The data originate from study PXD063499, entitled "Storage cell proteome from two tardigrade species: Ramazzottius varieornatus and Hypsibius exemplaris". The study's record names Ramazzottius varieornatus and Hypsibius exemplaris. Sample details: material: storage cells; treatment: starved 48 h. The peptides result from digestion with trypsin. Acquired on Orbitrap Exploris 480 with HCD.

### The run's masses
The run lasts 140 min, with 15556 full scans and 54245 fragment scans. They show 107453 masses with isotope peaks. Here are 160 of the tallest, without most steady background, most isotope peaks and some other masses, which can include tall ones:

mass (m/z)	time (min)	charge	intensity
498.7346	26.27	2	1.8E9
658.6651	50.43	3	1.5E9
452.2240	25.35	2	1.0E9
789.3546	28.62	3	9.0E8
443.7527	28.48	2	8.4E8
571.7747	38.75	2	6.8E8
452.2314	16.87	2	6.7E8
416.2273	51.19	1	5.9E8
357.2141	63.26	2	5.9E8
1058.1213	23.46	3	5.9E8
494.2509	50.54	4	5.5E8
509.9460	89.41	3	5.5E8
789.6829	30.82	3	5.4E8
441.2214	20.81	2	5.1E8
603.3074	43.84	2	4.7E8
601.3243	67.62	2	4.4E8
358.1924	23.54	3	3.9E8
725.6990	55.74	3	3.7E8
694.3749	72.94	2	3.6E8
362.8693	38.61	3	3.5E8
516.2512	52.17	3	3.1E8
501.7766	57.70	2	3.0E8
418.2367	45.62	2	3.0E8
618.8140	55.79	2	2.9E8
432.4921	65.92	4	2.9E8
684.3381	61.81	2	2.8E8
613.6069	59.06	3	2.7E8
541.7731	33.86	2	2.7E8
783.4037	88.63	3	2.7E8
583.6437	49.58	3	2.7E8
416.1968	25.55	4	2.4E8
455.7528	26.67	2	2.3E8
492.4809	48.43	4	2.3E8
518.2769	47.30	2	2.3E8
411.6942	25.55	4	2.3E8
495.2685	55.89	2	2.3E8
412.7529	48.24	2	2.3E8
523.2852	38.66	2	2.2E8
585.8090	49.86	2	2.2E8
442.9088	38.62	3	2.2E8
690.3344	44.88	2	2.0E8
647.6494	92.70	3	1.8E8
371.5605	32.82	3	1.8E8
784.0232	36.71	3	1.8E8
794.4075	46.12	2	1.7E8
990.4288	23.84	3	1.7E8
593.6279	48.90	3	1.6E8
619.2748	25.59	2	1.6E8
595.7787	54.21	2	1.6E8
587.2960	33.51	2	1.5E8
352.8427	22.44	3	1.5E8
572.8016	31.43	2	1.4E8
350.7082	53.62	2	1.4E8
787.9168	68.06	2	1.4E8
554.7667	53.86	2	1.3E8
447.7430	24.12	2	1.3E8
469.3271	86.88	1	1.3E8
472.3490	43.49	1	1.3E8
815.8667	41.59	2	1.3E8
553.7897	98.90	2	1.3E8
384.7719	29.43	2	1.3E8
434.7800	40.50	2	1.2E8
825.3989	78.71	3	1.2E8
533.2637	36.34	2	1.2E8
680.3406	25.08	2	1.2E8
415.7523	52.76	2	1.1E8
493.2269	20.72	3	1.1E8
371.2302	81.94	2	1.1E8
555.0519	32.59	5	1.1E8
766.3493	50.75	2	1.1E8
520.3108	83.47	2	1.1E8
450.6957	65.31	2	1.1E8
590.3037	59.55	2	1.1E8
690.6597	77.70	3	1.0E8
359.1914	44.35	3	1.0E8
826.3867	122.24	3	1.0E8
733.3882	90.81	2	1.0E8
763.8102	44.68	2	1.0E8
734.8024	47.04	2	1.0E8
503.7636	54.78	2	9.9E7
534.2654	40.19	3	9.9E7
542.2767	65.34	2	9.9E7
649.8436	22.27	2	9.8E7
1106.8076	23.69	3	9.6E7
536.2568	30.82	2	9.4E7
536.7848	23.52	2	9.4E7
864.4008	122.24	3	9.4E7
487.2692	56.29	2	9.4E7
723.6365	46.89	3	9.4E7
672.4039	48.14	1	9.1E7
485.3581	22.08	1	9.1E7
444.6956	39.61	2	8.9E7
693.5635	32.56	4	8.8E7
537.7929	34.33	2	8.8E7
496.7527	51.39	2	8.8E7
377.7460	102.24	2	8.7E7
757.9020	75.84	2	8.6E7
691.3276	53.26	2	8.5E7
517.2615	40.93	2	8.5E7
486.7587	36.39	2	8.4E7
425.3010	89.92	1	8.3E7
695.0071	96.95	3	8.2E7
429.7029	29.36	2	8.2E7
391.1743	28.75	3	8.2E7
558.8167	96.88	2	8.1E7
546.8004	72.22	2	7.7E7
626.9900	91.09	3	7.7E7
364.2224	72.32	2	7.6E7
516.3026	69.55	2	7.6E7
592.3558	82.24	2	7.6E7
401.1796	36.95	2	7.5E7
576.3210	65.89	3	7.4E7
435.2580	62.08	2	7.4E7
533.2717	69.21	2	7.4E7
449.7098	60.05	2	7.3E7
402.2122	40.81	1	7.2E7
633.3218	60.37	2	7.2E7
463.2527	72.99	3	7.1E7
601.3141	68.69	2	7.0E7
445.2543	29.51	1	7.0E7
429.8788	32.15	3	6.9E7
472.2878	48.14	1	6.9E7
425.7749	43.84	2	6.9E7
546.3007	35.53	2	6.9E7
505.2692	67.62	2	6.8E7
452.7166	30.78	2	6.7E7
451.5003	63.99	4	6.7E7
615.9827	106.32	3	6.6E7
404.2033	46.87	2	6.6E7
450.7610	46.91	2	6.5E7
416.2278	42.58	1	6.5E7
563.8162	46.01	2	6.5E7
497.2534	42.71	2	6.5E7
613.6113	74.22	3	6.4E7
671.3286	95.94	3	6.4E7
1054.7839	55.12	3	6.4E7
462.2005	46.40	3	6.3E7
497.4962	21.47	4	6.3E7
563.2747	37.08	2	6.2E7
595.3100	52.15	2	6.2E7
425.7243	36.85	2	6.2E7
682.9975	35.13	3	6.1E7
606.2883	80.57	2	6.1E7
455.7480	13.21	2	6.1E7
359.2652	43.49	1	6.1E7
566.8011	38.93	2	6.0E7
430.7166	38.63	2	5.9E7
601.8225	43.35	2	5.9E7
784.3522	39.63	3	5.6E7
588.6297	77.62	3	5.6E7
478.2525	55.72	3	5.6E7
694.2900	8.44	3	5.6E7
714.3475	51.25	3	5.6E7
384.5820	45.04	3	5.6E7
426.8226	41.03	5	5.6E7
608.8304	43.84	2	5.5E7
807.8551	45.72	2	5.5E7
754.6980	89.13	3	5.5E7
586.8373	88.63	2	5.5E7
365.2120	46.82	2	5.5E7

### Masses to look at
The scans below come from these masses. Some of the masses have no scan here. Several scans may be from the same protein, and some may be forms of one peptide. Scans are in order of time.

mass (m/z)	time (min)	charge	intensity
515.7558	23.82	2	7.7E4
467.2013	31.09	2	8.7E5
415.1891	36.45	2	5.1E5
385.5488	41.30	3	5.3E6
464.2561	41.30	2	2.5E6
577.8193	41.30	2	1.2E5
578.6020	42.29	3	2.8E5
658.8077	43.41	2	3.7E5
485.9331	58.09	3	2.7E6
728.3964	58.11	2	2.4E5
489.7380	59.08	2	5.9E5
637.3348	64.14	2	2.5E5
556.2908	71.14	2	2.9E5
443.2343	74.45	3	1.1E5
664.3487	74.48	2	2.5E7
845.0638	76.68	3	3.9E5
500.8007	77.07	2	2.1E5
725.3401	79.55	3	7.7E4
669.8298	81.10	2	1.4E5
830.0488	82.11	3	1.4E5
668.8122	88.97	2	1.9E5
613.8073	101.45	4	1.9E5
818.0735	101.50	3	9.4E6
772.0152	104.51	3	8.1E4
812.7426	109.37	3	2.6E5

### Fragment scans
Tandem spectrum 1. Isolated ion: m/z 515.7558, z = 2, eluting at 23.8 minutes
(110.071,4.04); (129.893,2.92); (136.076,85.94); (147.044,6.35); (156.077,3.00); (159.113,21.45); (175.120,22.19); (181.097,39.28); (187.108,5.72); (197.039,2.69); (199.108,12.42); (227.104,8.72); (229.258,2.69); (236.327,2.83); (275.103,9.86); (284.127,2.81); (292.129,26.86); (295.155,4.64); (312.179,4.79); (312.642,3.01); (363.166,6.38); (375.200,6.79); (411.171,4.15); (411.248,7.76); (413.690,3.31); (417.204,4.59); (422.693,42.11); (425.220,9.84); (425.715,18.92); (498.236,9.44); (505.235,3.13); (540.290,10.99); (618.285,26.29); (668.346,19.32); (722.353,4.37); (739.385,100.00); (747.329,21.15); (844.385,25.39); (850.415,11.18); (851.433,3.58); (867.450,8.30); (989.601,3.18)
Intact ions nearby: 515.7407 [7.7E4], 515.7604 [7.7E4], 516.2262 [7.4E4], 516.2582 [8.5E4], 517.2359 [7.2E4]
Identified fragments: 110.071: immonium H | 136.076: immonium Y | 175.120: y1 | 275.103: b2-NH3 | 292.129: b2 | 295.155: y2-NH3 | 312.179: y2 | 363.166: b3 | 411.248: y3 | 425.220: y7-H2O²⁺ | 425.715: y7-NH3²⁺ | 540.290: y4 | 668.346: y5 | 722.353: y6-NH3 | 739.385: y6 | 850.415: y7-NH3 | 867.450: y7
Possible sequences: {"YQAQEVHR": "99%"}
From: Trans-1,2-dihydrobenzene-1,2-diol dehydrogenase (RvY_10670-1, A0A1D1VDI1)

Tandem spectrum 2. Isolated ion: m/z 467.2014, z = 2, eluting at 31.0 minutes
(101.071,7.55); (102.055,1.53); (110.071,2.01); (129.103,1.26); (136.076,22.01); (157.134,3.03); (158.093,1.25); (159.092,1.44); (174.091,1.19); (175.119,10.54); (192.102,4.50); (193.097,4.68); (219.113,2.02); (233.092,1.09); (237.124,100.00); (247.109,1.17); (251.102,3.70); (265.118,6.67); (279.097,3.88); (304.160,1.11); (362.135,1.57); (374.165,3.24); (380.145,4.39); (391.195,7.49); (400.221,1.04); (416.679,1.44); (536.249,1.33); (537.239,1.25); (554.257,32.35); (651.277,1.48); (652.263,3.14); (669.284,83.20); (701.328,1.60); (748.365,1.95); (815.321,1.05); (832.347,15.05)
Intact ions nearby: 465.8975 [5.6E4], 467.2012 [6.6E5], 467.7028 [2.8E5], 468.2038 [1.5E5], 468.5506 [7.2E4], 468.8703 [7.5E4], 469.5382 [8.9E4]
Identified fragments: 102.055: immonium E | 136.076: immonium Y | 158.093: y1-NH3 | 175.119: y1 | 233.092: internal YS-H2O | 237.124: a2 | 247.109: b2-H2O | 251.102: internal YS | 265.118: b2 | 279.097: internal YD | 304.160: y2 | 362.135: b3-H2O | 374.165: y3-NH3 | 380.145: b3 | 391.195: y3 | 416.679: y6²⁺ | 536.249: y4-H2O | 554.257: y4 | 651.277: y5-H2O | 652.263: y5-NH3 | 669.284: y5 | 815.321: y6-NH3 | 832.347: y6
Possible sequences: {"TYDYSER": "99%"}
From: Large ribosomal subunit protein uL2 (RvY_13500-1, A0A1D1VWL7)

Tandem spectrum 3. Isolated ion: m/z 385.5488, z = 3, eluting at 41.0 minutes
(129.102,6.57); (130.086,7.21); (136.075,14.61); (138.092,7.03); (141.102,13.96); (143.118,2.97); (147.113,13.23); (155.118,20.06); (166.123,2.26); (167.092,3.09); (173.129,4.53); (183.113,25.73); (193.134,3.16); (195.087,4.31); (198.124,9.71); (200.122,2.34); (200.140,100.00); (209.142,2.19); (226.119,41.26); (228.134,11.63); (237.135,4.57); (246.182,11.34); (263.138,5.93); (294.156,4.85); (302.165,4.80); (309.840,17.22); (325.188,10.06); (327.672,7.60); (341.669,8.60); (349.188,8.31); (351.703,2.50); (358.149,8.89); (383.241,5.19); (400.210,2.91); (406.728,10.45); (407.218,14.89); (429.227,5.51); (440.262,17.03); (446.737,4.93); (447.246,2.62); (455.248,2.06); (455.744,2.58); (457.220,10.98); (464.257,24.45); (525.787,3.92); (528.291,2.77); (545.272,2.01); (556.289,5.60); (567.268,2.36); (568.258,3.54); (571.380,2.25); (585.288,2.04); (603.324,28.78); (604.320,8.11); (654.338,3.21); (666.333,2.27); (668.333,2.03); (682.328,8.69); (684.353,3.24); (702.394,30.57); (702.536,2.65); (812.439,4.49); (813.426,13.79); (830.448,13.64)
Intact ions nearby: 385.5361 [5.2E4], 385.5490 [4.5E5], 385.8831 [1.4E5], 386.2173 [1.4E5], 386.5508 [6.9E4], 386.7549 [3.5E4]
Identified fragments: 129.102: y1-H2O | 130.086: y1-NH3 | 136.075: immonium Y | 147.113: y1 | 167.092: internal GH-CO | 195.087: internal GH | 198.124: internal PQ-CO | 200.140: a2 | 209.142: internal HV-CO | 226.119: internal PQ | 228.134: b2 | 237.135: internal HV | 246.182: y2 | 263.138: internal VY | 294.156: internal GHV | 302.165: y5²⁺ | 309.840: y8³⁺ | 325.188: b3 | 351.703: y6²⁺ | 358.149: internal YGH | 383.241: y3 | 407.218: y7-NH3²⁺ | 440.262: y4 | 455.744: y8-NH3²⁺ | 457.220: internal VYGH | 464.257: y8²⁺ | 545.272: internal PQVYG | 603.324: y5 | 682.328: internal PQVYGH | 702.394: y6 | 813.426: y7-NH3 | 830.448: y7
Possible sequences: {"NLPQVYGHVK": "99%"}
From: Uncharacterized protein (RvY_01074-1, A0A1D1UPS8)

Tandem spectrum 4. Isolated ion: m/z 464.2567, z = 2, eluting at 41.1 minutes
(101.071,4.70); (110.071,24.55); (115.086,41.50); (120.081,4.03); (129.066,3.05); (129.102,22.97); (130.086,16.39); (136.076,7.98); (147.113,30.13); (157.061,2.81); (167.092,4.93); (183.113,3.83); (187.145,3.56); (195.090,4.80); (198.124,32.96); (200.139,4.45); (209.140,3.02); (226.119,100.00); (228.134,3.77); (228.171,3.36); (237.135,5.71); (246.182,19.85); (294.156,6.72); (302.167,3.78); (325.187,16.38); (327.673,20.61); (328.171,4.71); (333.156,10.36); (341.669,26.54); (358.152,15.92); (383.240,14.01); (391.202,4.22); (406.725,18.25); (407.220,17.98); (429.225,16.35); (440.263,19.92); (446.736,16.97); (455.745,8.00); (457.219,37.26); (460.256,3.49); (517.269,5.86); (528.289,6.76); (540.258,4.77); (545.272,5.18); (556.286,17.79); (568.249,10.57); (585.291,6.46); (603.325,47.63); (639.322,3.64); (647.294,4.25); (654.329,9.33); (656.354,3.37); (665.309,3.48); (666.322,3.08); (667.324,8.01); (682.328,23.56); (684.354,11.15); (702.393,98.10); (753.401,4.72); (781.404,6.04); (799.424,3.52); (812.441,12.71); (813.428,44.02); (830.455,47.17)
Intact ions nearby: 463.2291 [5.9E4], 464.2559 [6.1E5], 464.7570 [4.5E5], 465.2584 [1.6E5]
Compared with scan 3, this peptide measures about 227.13 Da lighter. The two peak together, so the shorter may have broken off the longer in the ion source. Shared peaks include that scan's y1, y2, y3, y4, y5, y5²⁺, y6 and y7.
Identified fragments: 101.071: immonium Q | 110.071: immonium H | 129.102: y1-H2O | 130.086: y1-NH3 | 136.076: immonium Y | 147.113: y1 | 167.092: internal GH-CO | 195.090: internal GH | 198.124: a2 | 200.139: internal QV-CO | 209.140: internal HV-CO | 226.119: b2 | 228.134: internal QV | 228.171: y2-H2O | 237.135: internal HV | 246.182: y2 | 294.156: internal GHV | 302.167: y5²⁺ | 325.187: b3 | 333.156: b6-NH3²⁺ | 341.669: b6²⁺ | 358.152: internal YGH | 383.240: y3 | 391.202: b7²⁺ | 407.220: y7-NH3²⁺ | 440.263: y4 | 455.745: prec-NH3²⁺ | 457.219: internal VYGH | 545.272: b5 | 603.325: y5 | 665.309: b6-NH3 | 682.328: b6 | 702.393: y6 | 753.401: a7 | 781.404: b7 | 813.428: y7-NH3 | 830.455: y7
Possible sequences: {"PQVYGHVK": "99%"}
From: Uncharacterized protein (RvY_01074-1, A0A1D1UPS8)

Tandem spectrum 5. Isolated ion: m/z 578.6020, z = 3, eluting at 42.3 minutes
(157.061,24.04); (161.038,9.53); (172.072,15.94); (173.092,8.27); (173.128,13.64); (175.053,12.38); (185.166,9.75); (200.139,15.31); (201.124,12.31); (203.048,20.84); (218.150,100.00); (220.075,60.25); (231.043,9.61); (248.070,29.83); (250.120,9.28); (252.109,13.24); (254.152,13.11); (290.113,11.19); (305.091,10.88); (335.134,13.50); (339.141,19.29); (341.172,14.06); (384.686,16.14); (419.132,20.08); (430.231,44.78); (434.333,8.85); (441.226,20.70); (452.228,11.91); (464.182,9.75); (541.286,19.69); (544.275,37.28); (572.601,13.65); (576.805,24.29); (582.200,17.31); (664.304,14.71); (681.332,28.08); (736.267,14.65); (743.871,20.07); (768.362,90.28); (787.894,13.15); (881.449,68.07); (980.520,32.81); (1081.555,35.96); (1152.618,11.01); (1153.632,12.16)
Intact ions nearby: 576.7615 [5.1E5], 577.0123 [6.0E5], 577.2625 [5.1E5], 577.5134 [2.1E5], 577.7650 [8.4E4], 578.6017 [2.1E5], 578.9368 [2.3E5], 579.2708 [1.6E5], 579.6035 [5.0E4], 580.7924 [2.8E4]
Identified fragments: 172.072: internal GN | 173.092: internal AT | 200.139: y2-H2O | 201.124: y2-NH3 | 218.150: y2 | 220.075: a2 | 248.070: b2 | 252.109: internal HN | 305.091: b3 | 335.134: internal GNY | 339.141: internal SHN | 341.172: y6²⁺ | 384.686: y7²⁺ | 419.132: b4 | 430.231: y4 | 441.226: y8²⁺ | 452.228: internal ISHN | 541.286: y10²⁺ | 544.275: y5 | 572.601: prec-H2O³⁺ | 576.805: y11²⁺ | 582.200: b5 | 664.304: y6-NH3 | 681.332: y6 | 736.267: b7-H2O | 743.871: y14²⁺ | 768.362: y7 | 881.449: y8 | 980.520: y9 | 1081.555: y10
Possible sequences: {"C(+57.02)SGNYATVISHNPDAK": "99%"}
From: Large ribosomal subunit protein uL2 (RvY_13500-1, A0A1D1VWL7)

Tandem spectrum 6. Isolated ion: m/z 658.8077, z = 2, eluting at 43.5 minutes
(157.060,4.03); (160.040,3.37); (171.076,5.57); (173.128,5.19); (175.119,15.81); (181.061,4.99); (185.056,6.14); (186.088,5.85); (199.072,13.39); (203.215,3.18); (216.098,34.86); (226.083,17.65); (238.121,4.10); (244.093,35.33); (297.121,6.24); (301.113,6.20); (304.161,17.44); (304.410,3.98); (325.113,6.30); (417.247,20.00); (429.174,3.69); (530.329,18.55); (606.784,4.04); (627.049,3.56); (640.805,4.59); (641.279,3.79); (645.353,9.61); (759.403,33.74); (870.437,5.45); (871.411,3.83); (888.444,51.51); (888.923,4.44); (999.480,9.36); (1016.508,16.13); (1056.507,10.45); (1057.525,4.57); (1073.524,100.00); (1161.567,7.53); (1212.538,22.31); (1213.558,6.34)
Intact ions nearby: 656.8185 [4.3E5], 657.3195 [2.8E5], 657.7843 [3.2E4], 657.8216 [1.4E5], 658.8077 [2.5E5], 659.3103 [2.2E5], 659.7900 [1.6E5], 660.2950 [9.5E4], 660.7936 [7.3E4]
Identified fragments: 175.119: y1 | 186.088: internal GQ | 216.098: a2 | 226.083: b2-H2O | 244.093: b2 | 301.113: b3 | 304.161: y2 | 417.247: y3 | 429.174: b4 | 530.329: y4 | 645.353: y5 | 759.403: y6 | 870.437: y7-H2O | 871.411: y7-NH3 | 888.444: y7 | 999.480: y8-NH3 | 1016.508: y8 | 1056.507: y9-NH3 | 1073.524: y9
Possible sequences: {"NEGQENDLIER": "99%"}
From: Adenylosuccinate lyase (RvY_01555-1, A0A1D1UGQ7)

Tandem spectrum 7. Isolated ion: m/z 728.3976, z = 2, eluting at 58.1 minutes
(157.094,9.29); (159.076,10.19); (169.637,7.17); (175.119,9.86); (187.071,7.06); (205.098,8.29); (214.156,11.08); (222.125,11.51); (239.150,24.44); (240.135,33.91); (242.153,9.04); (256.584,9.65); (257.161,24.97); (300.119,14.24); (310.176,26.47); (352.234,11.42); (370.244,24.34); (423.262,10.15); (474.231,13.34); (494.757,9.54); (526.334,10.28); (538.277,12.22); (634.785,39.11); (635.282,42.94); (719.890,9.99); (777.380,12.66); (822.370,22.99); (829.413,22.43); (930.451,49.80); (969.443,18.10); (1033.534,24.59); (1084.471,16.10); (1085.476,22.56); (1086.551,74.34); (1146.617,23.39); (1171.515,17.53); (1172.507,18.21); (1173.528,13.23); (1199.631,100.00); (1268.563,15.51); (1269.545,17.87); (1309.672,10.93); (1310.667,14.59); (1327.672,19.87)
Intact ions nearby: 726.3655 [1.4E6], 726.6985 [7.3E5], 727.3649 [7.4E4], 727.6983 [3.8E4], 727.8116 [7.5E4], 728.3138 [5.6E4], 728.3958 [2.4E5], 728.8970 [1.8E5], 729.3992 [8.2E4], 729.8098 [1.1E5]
Identified fragments: 239.150: b2-H2O | 240.135: b2-NH3 | 257.161: b2 | 310.176: y2 | 352.234: b3-H2O | 370.244: b3 | 423.262: y3 | 526.334: b5 | 538.277: y4 | 719.890: prec-NH3²⁺ | 829.413: y6 | 930.451: y7 | 1033.534: b9 | 1086.551: y9 | 1146.617: b10 | 1199.631: y10 | 1309.672: b11 | 1310.667: y11-NH3 | 1327.672: y11
Possible sequences: {"KQIGVTYQDLYK": "99%"}
From: Trans-1,2-dihydrobenzene-1,2-diol dehydrogenase (RvY_10670-1, A0A1D1VDI1)
Further peaks fit a co-eluting peptide: GEPSDFGQYSPDR [z=2] - 175.119: y1 | 187.071: b2 | 474.231: y4 | 822.370: y7 | 969.443: y8 | 1084.471: y9 | 1268.563: y11

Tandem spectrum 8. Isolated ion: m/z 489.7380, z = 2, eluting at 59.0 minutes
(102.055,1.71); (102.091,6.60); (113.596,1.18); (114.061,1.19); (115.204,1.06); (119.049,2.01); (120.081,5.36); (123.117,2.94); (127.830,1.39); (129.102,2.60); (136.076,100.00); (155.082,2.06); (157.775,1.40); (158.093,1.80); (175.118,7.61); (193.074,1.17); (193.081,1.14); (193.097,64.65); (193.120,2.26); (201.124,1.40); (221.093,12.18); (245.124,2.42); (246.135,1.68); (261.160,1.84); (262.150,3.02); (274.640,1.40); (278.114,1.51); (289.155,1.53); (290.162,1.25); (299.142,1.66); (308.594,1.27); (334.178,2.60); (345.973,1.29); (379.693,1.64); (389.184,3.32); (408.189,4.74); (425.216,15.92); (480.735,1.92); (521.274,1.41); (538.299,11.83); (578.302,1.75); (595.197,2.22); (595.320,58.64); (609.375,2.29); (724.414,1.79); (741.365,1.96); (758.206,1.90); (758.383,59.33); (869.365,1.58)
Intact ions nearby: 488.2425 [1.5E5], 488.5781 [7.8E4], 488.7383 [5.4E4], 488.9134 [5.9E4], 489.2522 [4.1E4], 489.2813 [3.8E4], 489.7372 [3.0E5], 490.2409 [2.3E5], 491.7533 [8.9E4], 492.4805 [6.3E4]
Identified fragments: 136.076: immonium Y | 158.093: y1-NH3 | 175.118: y1 | 193.097: a2 | 221.093: b2 | 245.124: y2-NH3 | 262.150: y2 | 289.155: y5-H2O²⁺ | 334.178: internal YGL | 379.693: y6²⁺ | 408.189: y3-NH3 | 425.216: y3 | 480.735: prec-H2O²⁺ | 521.274: y4-NH3 | 538.299: y4 | 578.302: y5-NH3 | 595.320: y5 | 741.365: y6-NH3 | 758.383: y6
Possible sequences: {"GYYGLYSR": "98%"}
From: Uncharacterized protein (RvY_01074-1, A0A1D1UPS8)

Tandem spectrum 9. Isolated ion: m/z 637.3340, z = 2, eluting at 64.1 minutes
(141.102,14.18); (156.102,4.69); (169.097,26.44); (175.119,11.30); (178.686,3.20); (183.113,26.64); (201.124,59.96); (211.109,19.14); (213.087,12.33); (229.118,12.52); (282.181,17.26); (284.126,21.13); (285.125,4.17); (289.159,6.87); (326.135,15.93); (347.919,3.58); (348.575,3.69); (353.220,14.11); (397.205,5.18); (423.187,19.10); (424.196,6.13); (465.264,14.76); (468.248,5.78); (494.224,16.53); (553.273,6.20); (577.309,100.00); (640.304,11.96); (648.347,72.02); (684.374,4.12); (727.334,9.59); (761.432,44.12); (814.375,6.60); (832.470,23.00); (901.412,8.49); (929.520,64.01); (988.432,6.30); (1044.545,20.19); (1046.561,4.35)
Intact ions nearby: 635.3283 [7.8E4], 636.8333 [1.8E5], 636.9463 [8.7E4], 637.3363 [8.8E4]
Identified fragments: 141.102: internal PA-CO | 169.097: internal PA | 175.119: y1 | 201.124: a2 | 211.109: b2-H2O | 213.087: internal DP | 229.118: b2 | 282.181: internal PAL | 284.126: internal DPA | 326.135: b3-H2O | 353.220: internal PALA | 423.187: b4-H2O | 465.264: y9²⁺ | 494.224: b5-H2O | 577.309: y5 | 648.347: y6 | 761.432: y7 | 832.470: y8 | 929.520: y9 | 1044.545: y10
Possible sequences: {"EVDPALAPYAAR as its M+1 isotope": "99%"}
From: Adenylosuccinate lyase (RvY_01555-1, A0A1D1UGQ7)

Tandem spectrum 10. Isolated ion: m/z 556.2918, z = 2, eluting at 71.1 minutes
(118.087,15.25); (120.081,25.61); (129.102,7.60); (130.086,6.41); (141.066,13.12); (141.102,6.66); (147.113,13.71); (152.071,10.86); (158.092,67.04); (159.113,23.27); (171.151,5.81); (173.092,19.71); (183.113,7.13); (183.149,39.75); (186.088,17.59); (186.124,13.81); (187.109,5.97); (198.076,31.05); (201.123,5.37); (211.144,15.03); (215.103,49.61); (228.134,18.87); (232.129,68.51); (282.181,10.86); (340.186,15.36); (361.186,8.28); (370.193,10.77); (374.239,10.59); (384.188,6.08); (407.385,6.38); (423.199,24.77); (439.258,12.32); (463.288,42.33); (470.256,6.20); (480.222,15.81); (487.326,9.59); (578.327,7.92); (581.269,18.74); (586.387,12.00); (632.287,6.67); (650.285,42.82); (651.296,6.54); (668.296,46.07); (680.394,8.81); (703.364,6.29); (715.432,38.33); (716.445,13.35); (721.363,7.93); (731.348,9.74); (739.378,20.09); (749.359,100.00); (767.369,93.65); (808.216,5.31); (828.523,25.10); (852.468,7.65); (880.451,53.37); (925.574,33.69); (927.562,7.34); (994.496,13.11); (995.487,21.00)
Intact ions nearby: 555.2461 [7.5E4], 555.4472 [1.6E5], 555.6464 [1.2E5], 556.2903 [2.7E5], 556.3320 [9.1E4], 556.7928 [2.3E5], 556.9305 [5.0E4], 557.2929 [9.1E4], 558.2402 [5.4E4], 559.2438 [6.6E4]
Identified fragments: 118.087: y1 | 159.113: internal SV-CO | 187.109: internal SV | 215.103: y2-NH3 | 228.134: internal IN | 232.129: y2 | 384.188: b8²⁺ | 423.199: b4 | 480.222: b5 | 581.269: b6 | 650.285: b7-H2O | 668.296: b7 | 739.378: a8 | 749.359: b8-H2O | 767.369: b8 | 880.451: b9 | 994.496: b10
Possible sequences: {"DGLHGTSVINV": "99%"}
From: Adenylosuccinate lyase (RvY_01555-1, A0A1D1UGQ7)

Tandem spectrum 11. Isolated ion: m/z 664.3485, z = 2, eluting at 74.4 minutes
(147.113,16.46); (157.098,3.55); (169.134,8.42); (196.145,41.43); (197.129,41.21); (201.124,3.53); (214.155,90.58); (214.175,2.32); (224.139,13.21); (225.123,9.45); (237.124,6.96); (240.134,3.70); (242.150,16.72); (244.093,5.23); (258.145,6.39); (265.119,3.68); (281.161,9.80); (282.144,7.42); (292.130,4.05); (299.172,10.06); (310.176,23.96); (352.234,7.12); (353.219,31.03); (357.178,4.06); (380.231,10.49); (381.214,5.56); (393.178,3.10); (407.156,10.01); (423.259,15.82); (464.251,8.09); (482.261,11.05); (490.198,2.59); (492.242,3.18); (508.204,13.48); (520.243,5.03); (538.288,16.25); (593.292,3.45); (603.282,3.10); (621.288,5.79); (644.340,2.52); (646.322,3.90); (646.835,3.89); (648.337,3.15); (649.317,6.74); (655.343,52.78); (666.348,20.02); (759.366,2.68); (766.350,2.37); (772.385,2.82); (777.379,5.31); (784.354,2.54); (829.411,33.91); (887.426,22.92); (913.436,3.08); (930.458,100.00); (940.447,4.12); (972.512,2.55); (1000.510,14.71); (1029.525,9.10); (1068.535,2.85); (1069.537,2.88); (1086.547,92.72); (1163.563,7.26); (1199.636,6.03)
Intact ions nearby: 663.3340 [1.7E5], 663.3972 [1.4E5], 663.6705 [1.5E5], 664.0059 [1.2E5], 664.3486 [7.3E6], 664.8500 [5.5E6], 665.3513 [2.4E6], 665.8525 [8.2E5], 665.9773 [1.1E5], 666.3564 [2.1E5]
Against scan 7, the neutral mass is about 128.10 Da lighter. Recurring here: that scan's y2, y3, y4, y6, y7, y9 and y10. Moved by the same mass: scan 7's b3 to 242.150 (b2 here).
Identified fragments: 147.113: y1 | 157.098: internal GV | 201.124: internal VT | 214.155: a2 | 224.139: b2-H2O | 225.123: b2-NH3 | 237.124: internal TY-CO | 240.134: internal GVT-H2O | 242.150: b2 | 244.093: internal QD | 258.145: internal GVT | 265.119: internal TY | 281.161: b3-H2O | 282.144: b3-NH3 | 292.130: internal YQ | 299.172: b3 | 310.176: y2 | 357.178: internal QDL | 380.231: b4-H2O | 381.214: b4-NH3 | 393.178: internal TYQ | 407.156: internal YQD | 423.259: y3 | 482.261: b5-NH3 | 492.242: internal VTYQ | 508.204: internal TYQD | 520.243: internal YQDL | 538.288: y4 | 644.340: b6-H2O | 648.337: y5-H2O | 649.317: y5-NH3 | 655.343: prec-H2O²⁺ | 666.348: y5 | 829.411: y6 | 887.426: b8-H2O | 913.436: y7-NH3 | 930.458: y7 | 1000.510: b9-H2O | 1029.525: y8 | 1068.535: y9-H2O | 1069.537: y9-H2O M+1 | 1086.547: y9 | 1163.563: b10-H2O | 1199.636: y10
Possible sequences: {"QIGVTYQDLYK": "99%"}
From: Trans-1,2-dihydrobenzene-1,2-diol dehydrogenase (RvY_10670-1, A0A1D1VDI1)

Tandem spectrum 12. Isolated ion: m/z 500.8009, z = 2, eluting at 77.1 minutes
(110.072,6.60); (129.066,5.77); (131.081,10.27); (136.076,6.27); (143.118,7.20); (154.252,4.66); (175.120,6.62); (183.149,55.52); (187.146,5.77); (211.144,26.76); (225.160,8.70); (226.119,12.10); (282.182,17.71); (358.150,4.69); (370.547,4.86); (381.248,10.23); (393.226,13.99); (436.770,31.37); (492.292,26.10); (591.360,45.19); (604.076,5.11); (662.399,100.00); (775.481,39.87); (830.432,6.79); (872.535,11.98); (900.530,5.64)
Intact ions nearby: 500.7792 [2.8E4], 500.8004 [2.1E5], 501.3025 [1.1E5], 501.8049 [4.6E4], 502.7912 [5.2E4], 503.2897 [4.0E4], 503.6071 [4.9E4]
Identified fragments: 129.066: b2 | 175.120: y1 | 183.149: internal PL-CO | 211.144: internal PL | 226.119: b3 | 282.182: internal APL | 381.248: internal PLAV | 393.226: y3 | 436.770: y8²⁺ | 492.292: y4 | 591.360: y5 | 662.399: y6 | 775.481: y7 | 872.535: y8
Possible sequences: {"GAPLAVVAFR": "99%"}
From: Large ribosomal subunit protein uL2 (RvY_13500-1, A0A1D1VWL7)

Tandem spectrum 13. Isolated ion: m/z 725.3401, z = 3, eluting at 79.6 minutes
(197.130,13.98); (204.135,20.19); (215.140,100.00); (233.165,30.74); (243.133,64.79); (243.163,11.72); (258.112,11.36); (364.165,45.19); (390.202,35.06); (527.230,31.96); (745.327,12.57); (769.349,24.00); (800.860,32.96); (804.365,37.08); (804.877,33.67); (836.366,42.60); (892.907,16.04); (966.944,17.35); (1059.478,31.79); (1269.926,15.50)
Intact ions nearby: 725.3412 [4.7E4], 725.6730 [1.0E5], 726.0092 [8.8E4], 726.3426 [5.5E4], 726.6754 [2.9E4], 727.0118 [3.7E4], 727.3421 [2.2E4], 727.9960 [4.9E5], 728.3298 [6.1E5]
Identified fragments: 204.135: y2 | 215.140: a2 | 243.133: b2 | 364.165: y3 | 390.202: b3 | 527.230: y4 | 800.860: y14²⁺ | 804.365: y15-CH4SO²⁺ | 836.366: y15²⁺ | 892.907: y16²⁺ | 1059.478: y9
Possible sequences: {"ELFIAAEGM(+15.99)HTGQFVYC(+57.02)GK": "90%"}
From: Large ribosomal subunit protein uL2 (RvY_13500-1, A0A1D1VWL7)

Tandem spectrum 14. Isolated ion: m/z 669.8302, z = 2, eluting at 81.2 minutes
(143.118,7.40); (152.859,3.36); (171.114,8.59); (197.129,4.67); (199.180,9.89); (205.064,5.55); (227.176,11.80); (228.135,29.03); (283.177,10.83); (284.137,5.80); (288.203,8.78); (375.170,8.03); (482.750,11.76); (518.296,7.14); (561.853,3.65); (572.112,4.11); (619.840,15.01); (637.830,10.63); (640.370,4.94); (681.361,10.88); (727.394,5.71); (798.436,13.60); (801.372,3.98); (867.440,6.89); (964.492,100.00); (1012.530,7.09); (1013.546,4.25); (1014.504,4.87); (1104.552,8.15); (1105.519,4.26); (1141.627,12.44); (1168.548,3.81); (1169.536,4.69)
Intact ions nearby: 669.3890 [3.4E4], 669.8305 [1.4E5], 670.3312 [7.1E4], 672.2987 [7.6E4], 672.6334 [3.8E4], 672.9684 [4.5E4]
Identified fragments: 143.118: a2 | 171.114: b2 | 205.064: internal GM(+15.99) | 228.135: b3 | 288.203: y2 | 375.170: b4 | 482.750: y7²⁺ | 518.296: y4 | 637.830: prec-CH4SO²⁺ | 681.361: y5 | 867.440: y6 | 964.492: y7 | 1104.552: y9-CH4SO | 1168.548: y9
Possible sequences: {"VAGM(+15.99)PWYTELR": "99%"}
From: Uncharacterized protein (RvY_01074-1, A0A1D1UPS8)

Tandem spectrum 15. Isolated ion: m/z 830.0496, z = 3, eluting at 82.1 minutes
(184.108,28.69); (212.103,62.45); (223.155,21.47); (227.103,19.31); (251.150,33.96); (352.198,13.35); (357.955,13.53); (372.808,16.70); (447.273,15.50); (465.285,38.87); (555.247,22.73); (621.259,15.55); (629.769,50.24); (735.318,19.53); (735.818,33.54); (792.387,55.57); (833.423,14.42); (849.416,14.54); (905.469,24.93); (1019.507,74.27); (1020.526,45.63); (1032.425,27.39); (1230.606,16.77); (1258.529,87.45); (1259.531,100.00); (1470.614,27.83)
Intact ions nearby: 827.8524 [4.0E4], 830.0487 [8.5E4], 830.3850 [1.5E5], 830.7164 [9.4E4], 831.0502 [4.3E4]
Identified fragments: 184.108: internal NP-CO | 212.103: internal NP | 223.155: a2 | 227.103: internal PE | 251.150: b2 | 352.198: b3 | 447.273: b4-H2O | 465.285: b4 | 621.259: y11-NH3²⁺ | 629.769: y11²⁺ | 735.318: y13²⁺ | 735.818: y13²⁺ M+1 | 792.387: b7 | 905.469: b8 | 1019.507: b9 | 1032.425: y9 | 1230.606: b11 | 1258.529: y11 | 1259.531: y11 M+1
Possible sequences: {"HITLPDDINPNPENCDTSYTTK": "90%"}
From: Uncharacterized protein (RvY_01074-1, A0A1D1UPS8)

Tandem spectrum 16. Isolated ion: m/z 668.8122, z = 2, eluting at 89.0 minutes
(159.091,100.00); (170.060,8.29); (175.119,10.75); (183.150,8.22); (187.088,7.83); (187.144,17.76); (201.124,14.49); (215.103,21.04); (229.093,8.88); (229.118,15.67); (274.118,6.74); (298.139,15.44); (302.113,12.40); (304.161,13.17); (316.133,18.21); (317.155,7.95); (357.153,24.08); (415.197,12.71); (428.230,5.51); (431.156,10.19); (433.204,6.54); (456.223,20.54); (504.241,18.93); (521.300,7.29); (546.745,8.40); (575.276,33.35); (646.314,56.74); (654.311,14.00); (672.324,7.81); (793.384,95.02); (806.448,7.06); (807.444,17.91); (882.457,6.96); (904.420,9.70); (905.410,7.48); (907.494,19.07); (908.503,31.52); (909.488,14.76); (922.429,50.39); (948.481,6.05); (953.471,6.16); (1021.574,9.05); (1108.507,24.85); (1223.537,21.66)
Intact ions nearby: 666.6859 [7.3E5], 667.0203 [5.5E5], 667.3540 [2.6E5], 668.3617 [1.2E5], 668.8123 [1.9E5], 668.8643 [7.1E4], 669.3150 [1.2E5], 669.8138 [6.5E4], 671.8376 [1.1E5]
Identified fragments: 159.091: immonium W | 175.119: y1 | 201.124: a2 | 229.118: b2 | 274.118: internal DW-CO | 302.113: internal DW | 304.161: y2 | 415.197: b3 | 431.156: internal DWE | 433.204: y3 | 504.241: y4 | 575.276: y5 | 646.314: y6 | 793.384: y7 | 904.420: b8 | 922.429: y8 | 1108.507: y9 | 1223.537: y10
Possible sequences: {"IDWEFAAAEER": "99%"}
From: Adenylosuccinate lyase (RvY_01555-1, A0A1D1UGQ7)

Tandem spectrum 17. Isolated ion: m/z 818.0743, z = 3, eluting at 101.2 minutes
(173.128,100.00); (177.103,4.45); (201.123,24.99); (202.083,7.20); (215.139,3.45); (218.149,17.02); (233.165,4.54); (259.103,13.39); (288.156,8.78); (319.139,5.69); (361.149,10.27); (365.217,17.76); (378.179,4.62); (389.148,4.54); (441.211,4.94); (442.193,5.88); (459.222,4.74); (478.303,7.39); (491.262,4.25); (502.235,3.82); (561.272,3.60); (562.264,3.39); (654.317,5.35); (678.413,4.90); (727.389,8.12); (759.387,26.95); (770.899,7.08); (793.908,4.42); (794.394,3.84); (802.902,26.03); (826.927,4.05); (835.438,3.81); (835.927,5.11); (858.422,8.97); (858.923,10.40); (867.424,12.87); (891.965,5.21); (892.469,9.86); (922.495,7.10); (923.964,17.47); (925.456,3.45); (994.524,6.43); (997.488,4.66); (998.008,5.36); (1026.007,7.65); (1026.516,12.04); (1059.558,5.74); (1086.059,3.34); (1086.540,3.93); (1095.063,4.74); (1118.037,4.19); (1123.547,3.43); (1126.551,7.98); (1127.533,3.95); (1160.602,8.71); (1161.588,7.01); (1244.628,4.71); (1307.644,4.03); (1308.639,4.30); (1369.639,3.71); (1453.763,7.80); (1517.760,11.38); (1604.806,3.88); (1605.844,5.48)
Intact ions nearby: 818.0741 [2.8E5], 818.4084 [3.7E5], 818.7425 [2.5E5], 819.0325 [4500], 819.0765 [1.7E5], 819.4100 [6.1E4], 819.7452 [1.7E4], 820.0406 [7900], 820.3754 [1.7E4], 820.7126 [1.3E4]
Identified fragments: 173.128: a2 | 201.123: b2 | 202.083: internal SN | 218.149: y2 | 259.103: internal SNG | 288.156: b3 | 319.139: internal NGF | 365.217: y3 | 441.211: b5-H2O | 442.193: b5-NH3 | 459.222: b5 | 478.303: y4 | 654.317: y11²⁺ | 678.413: y6 | 727.389: y13-CH4SO²⁺ | 759.387: y13²⁺ | 770.899: y14-CH4SO²⁺ | 793.908: y14-H2O²⁺ | 794.394: y14-NH3²⁺ | 802.902: y14²⁺ | 858.422: y15-H2O²⁺ | 858.923: y15-NH3²⁺ | 867.424: y15²⁺ | 891.965: y16-CH4SO²⁺ | 892.469: y16-CH4SO²⁺ M+1 | 922.495: y8 | 923.964: y16²⁺ | 997.488: y17²⁺ | 1026.007: y18²⁺ | 1026.516: y18²⁺ M+1 | 1059.558: y9 | 1118.037: b20²⁺ | 1126.551: y20²⁺ | 1160.602: y10 | 1307.644: y11 | 1308.639: y11 M+1 | 1453.763: y13-CH4SO | 1517.760: y13 | 1604.806: y14
Possible sequences: {"SISNGFLESPLM(+15.99)THDESILFAK": "99%"}
From: Trans-1,2-dihydrobenzene-1,2-diol dehydrogenase (RvY_10670-1, A0A1D1VDI1)

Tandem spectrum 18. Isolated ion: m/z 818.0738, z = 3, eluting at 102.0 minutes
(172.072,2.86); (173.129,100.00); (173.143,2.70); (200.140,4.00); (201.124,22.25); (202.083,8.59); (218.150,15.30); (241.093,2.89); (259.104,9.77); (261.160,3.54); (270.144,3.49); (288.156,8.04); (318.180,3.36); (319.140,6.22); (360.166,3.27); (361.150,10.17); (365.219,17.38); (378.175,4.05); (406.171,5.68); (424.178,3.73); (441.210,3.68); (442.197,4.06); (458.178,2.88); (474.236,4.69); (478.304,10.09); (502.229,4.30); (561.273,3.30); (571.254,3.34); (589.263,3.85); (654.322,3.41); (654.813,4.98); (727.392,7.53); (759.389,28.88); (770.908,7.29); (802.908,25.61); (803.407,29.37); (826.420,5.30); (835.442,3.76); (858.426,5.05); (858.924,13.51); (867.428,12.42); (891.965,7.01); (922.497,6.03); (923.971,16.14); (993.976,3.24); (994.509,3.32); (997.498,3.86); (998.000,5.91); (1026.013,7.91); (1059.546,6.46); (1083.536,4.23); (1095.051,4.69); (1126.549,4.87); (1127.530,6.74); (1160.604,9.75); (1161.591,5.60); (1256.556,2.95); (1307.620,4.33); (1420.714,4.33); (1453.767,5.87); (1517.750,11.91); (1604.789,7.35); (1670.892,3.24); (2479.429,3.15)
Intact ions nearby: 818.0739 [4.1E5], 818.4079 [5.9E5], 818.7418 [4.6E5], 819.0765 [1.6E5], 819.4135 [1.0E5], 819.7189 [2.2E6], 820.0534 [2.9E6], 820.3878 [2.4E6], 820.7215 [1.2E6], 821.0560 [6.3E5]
The same precursor as scan 17. The peaks in common include scan 17's y13²⁺, y14, y14²⁺, y15²⁺, y16²⁺, y17²⁺, y18²⁺ and y20²⁺.
Identified fragments: 172.072: internal NG | 173.129: a2 | 200.140: y2-H2O | 201.124: b2 | 202.083: internal SN | 218.150: y2 | 241.093: internal SNG-H2O | 259.104: internal SNG | 261.160: internal FL | 270.144: b3-H2O | 288.156: b3 | 318.180: internal GFL | 319.140: internal NGF | 365.219: y3 | 406.171: internal SNGF | 441.210: b5-H2O | 442.197: b5-NH3 | 478.304: y4 | 589.263: b6-NH3 | 654.322: y11²⁺ | 727.392: y13-CH4SO²⁺ | 759.389: y13²⁺ | 770.908: y14-CH4SO²⁺ | 802.908: y14²⁺ | 803.407: y14²⁺ M+1 | 858.426: y15-H2O²⁺ | 858.924: y15-NH3²⁺ | 867.428: y15²⁺ | 891.965: y16-CH4SO²⁺ | 922.497: y8 | 923.971: y16²⁺ | 997.498: y17²⁺ | 998.000: y17²⁺ M+1 | 1026.013: y18²⁺ | 1059.546: y9 | 1126.549: y20²⁺ | 1160.604: y10 | 1307.620: y11 | 1420.714: y12 | 1453.767: y13-CH4SO | 1517.750: y13 | 1604.789: y14
Possible sequences: {"SISNGFLESPLM(+15.99)THDESILFAK": "99%"}
From: Trans-1,2-dihydrobenzene-1,2-diol dehydrogenase (RvY_10670-1, A0A1D1VDI1)

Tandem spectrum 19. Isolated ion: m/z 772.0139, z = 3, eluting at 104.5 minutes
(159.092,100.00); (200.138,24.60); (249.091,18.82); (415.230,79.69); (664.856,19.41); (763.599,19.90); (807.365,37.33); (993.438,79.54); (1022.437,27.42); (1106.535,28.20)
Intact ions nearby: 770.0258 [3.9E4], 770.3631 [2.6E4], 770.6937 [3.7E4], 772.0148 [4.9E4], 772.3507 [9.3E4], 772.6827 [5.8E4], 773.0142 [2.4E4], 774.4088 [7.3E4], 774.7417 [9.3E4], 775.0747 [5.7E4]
Identified fragments: 159.092: immonium W | 249.091: internal TM(+15.99) | 415.230: y4 | 807.365: y7 | 993.438: y8 | 1022.437: b9 | 1106.535: y9
Possible sequences: {"ADTM(+15.99)IQM(+15.99)AQWLWDNYPGNK": "90%"}
From: Uncharacterized protein (RvY_01074-1, A0A1D1UPS8)

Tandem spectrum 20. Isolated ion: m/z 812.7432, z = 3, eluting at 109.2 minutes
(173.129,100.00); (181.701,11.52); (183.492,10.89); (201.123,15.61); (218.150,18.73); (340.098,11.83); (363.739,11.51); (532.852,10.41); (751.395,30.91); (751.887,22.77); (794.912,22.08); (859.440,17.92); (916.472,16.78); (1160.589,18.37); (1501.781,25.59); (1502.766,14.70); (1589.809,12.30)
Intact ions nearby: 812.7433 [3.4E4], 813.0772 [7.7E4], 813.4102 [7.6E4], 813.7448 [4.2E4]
Compared with scan 18, this peptide measures about 15.99 Da lighter. The peaks in common include scan 18's b2, y2 and y10. Moved by the same mass, divided by the ion's charge: that scan's y13 to 1501.781, y13²⁺ to 751.395, y14²⁺ to 794.912, y15²⁺ to 859.440.
Identified fragments: 173.129: a2 | 201.123: b2 | 218.150: y2 | 751.395: y13²⁺ | 794.912: y14²⁺ | 859.440: y15²⁺ | 1160.589: y10 | 1501.781: y13
Possible sequences: {"SISNGFLESPLMTHDESILFAK": "90%"}
From: Trans-1,2-dihydrobenzene-1,2-diol dehydrogenase (RvY_10670-1, A0A1D1VDI1)

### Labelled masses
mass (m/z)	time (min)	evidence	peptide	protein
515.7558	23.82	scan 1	YQAQEVHR	Trans-1,2-dihydrobenzene-1,2-diol dehydrogenase (A0A1D1VDI1)
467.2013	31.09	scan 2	TYDYSER	Large ribosomal subunit protein uL2 (A0A1D1VWL7)
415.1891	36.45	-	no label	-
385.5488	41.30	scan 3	NLPQVYGHVK	Uncharacterized protein (A0A1D1UPS8)
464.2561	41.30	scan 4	PQVYGHVK	Uncharacterized protein (A0A1D1UPS8)
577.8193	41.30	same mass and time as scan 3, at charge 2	NLPQVYGHVK	Uncharacterized protein (A0A1D1UPS8)
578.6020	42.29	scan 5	C(+57.02)SGNYATVISHNPDAK	Large ribosomal subunit protein uL2 (A0A1D1VWL7)
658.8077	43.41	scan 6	NEGQENDLIER	Adenylosuccinate lyase (A0A1D1UGQ7)
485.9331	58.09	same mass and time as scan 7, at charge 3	KQIGVTYQDLYK	Trans-1,2-dihydrobenzene-1,2-diol dehydrogenase (A0A1D1VDI1)
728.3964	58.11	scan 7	KQIGVTYQDLYK	Trans-1,2-dihydrobenzene-1,2-diol dehydrogenase (A0A1D1VDI1)
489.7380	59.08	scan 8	GYYGLYSR	Uncharacterized protein (A0A1D1UPS8)
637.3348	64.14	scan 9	EVDPALAPYAAR as its M+1 isotope	Adenylosuccinate lyase (A0A1D1UGQ7)
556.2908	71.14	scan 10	DGLHGTSVINV	Adenylosuccinate lyase (A0A1D1UGQ7)
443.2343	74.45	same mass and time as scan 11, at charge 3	QIGVTYQDLYK	Trans-1,2-dihydrobenzene-1,2-diol dehydrogenase (A0A1D1VDI1)
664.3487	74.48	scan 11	QIGVTYQDLYK	Trans-1,2-dihydrobenzene-1,2-diol dehydrogenase (A0A1D1VDI1)
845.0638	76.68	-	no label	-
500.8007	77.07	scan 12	GAPLAVVAFR	Large ribosomal subunit protein uL2 (A0A1D1VWL7)
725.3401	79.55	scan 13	ELFIAAEGM(+15.99)HTGQFVYC(+57.02)GK	Large ribosomal subunit protein uL2 (A0A1D1VWL7)
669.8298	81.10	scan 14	VAGM(+15.99)PWYTELR	Uncharacterized protein (A0A1D1UPS8)
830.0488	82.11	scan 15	HITLPDDINPNPENCDTSYTTK	Uncharacterized protein (A0A1D1UPS8)
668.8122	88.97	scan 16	IDWEFAAAEER	Adenylosuccinate lyase (A0A1D1UGQ7)
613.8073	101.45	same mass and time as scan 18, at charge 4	SISNGFLESPLM(+15.99)THDESILFAK	Trans-1,2-dihydrobenzene-1,2-diol dehydrogenase (A0A1D1VDI1)
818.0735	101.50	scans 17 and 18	SISNGFLESPLM(+15.99)THDESILFAK	Trans-1,2-dihydrobenzene-1,2-diol dehydrogenase (A0A1D1VDI1)
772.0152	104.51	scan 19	ADTM(+15.99)IQM(+15.99)AQWLWDNYPGNK	Uncharacterized protein (A0A1D1UPS8)
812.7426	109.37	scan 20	SISNGFLESPLMTHDESILFAK	Trans-1,2-dihydrobenzene-1,2-diol dehydrogenase (A0A1D1VDI1)

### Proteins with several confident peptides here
- Scans 1, 7, 11, 17, 18 and 20: 4 peptides of Trans-1,2-dihydrobenzene-1,2-diol dehydrogenase (RvY_10670-1, A0A1D1VDI1). These scans cover residues 337-366 and 373-384 of its 395 residues.
- Scans 2, 5, 12 and 13: 4 peptides of Large ribosomal subunit protein uL2 (RvY_13500-1, A0A1D1VWL7). These scans cover residues 31-37, 55-64, 74-92 and 129-144 of its 260 residues.
- Scans 3, 4, 8, 14, 15 and 19: 6 peptides of Uncharacterized protein (RvY_01074-1, A0A1D1UPS8). These scans cover residues 155-173, 409-438, 647-657 and 682-691 of its 909 residues.
- Scans 6, 9, 10 and 16: 4 peptides of Adenylosuccinate lyase (RvY_01555-1, A0A1D1UGQ7). These scans cover residues 67-77, 411-421, 459-470 and 474-484 of its 484 residues.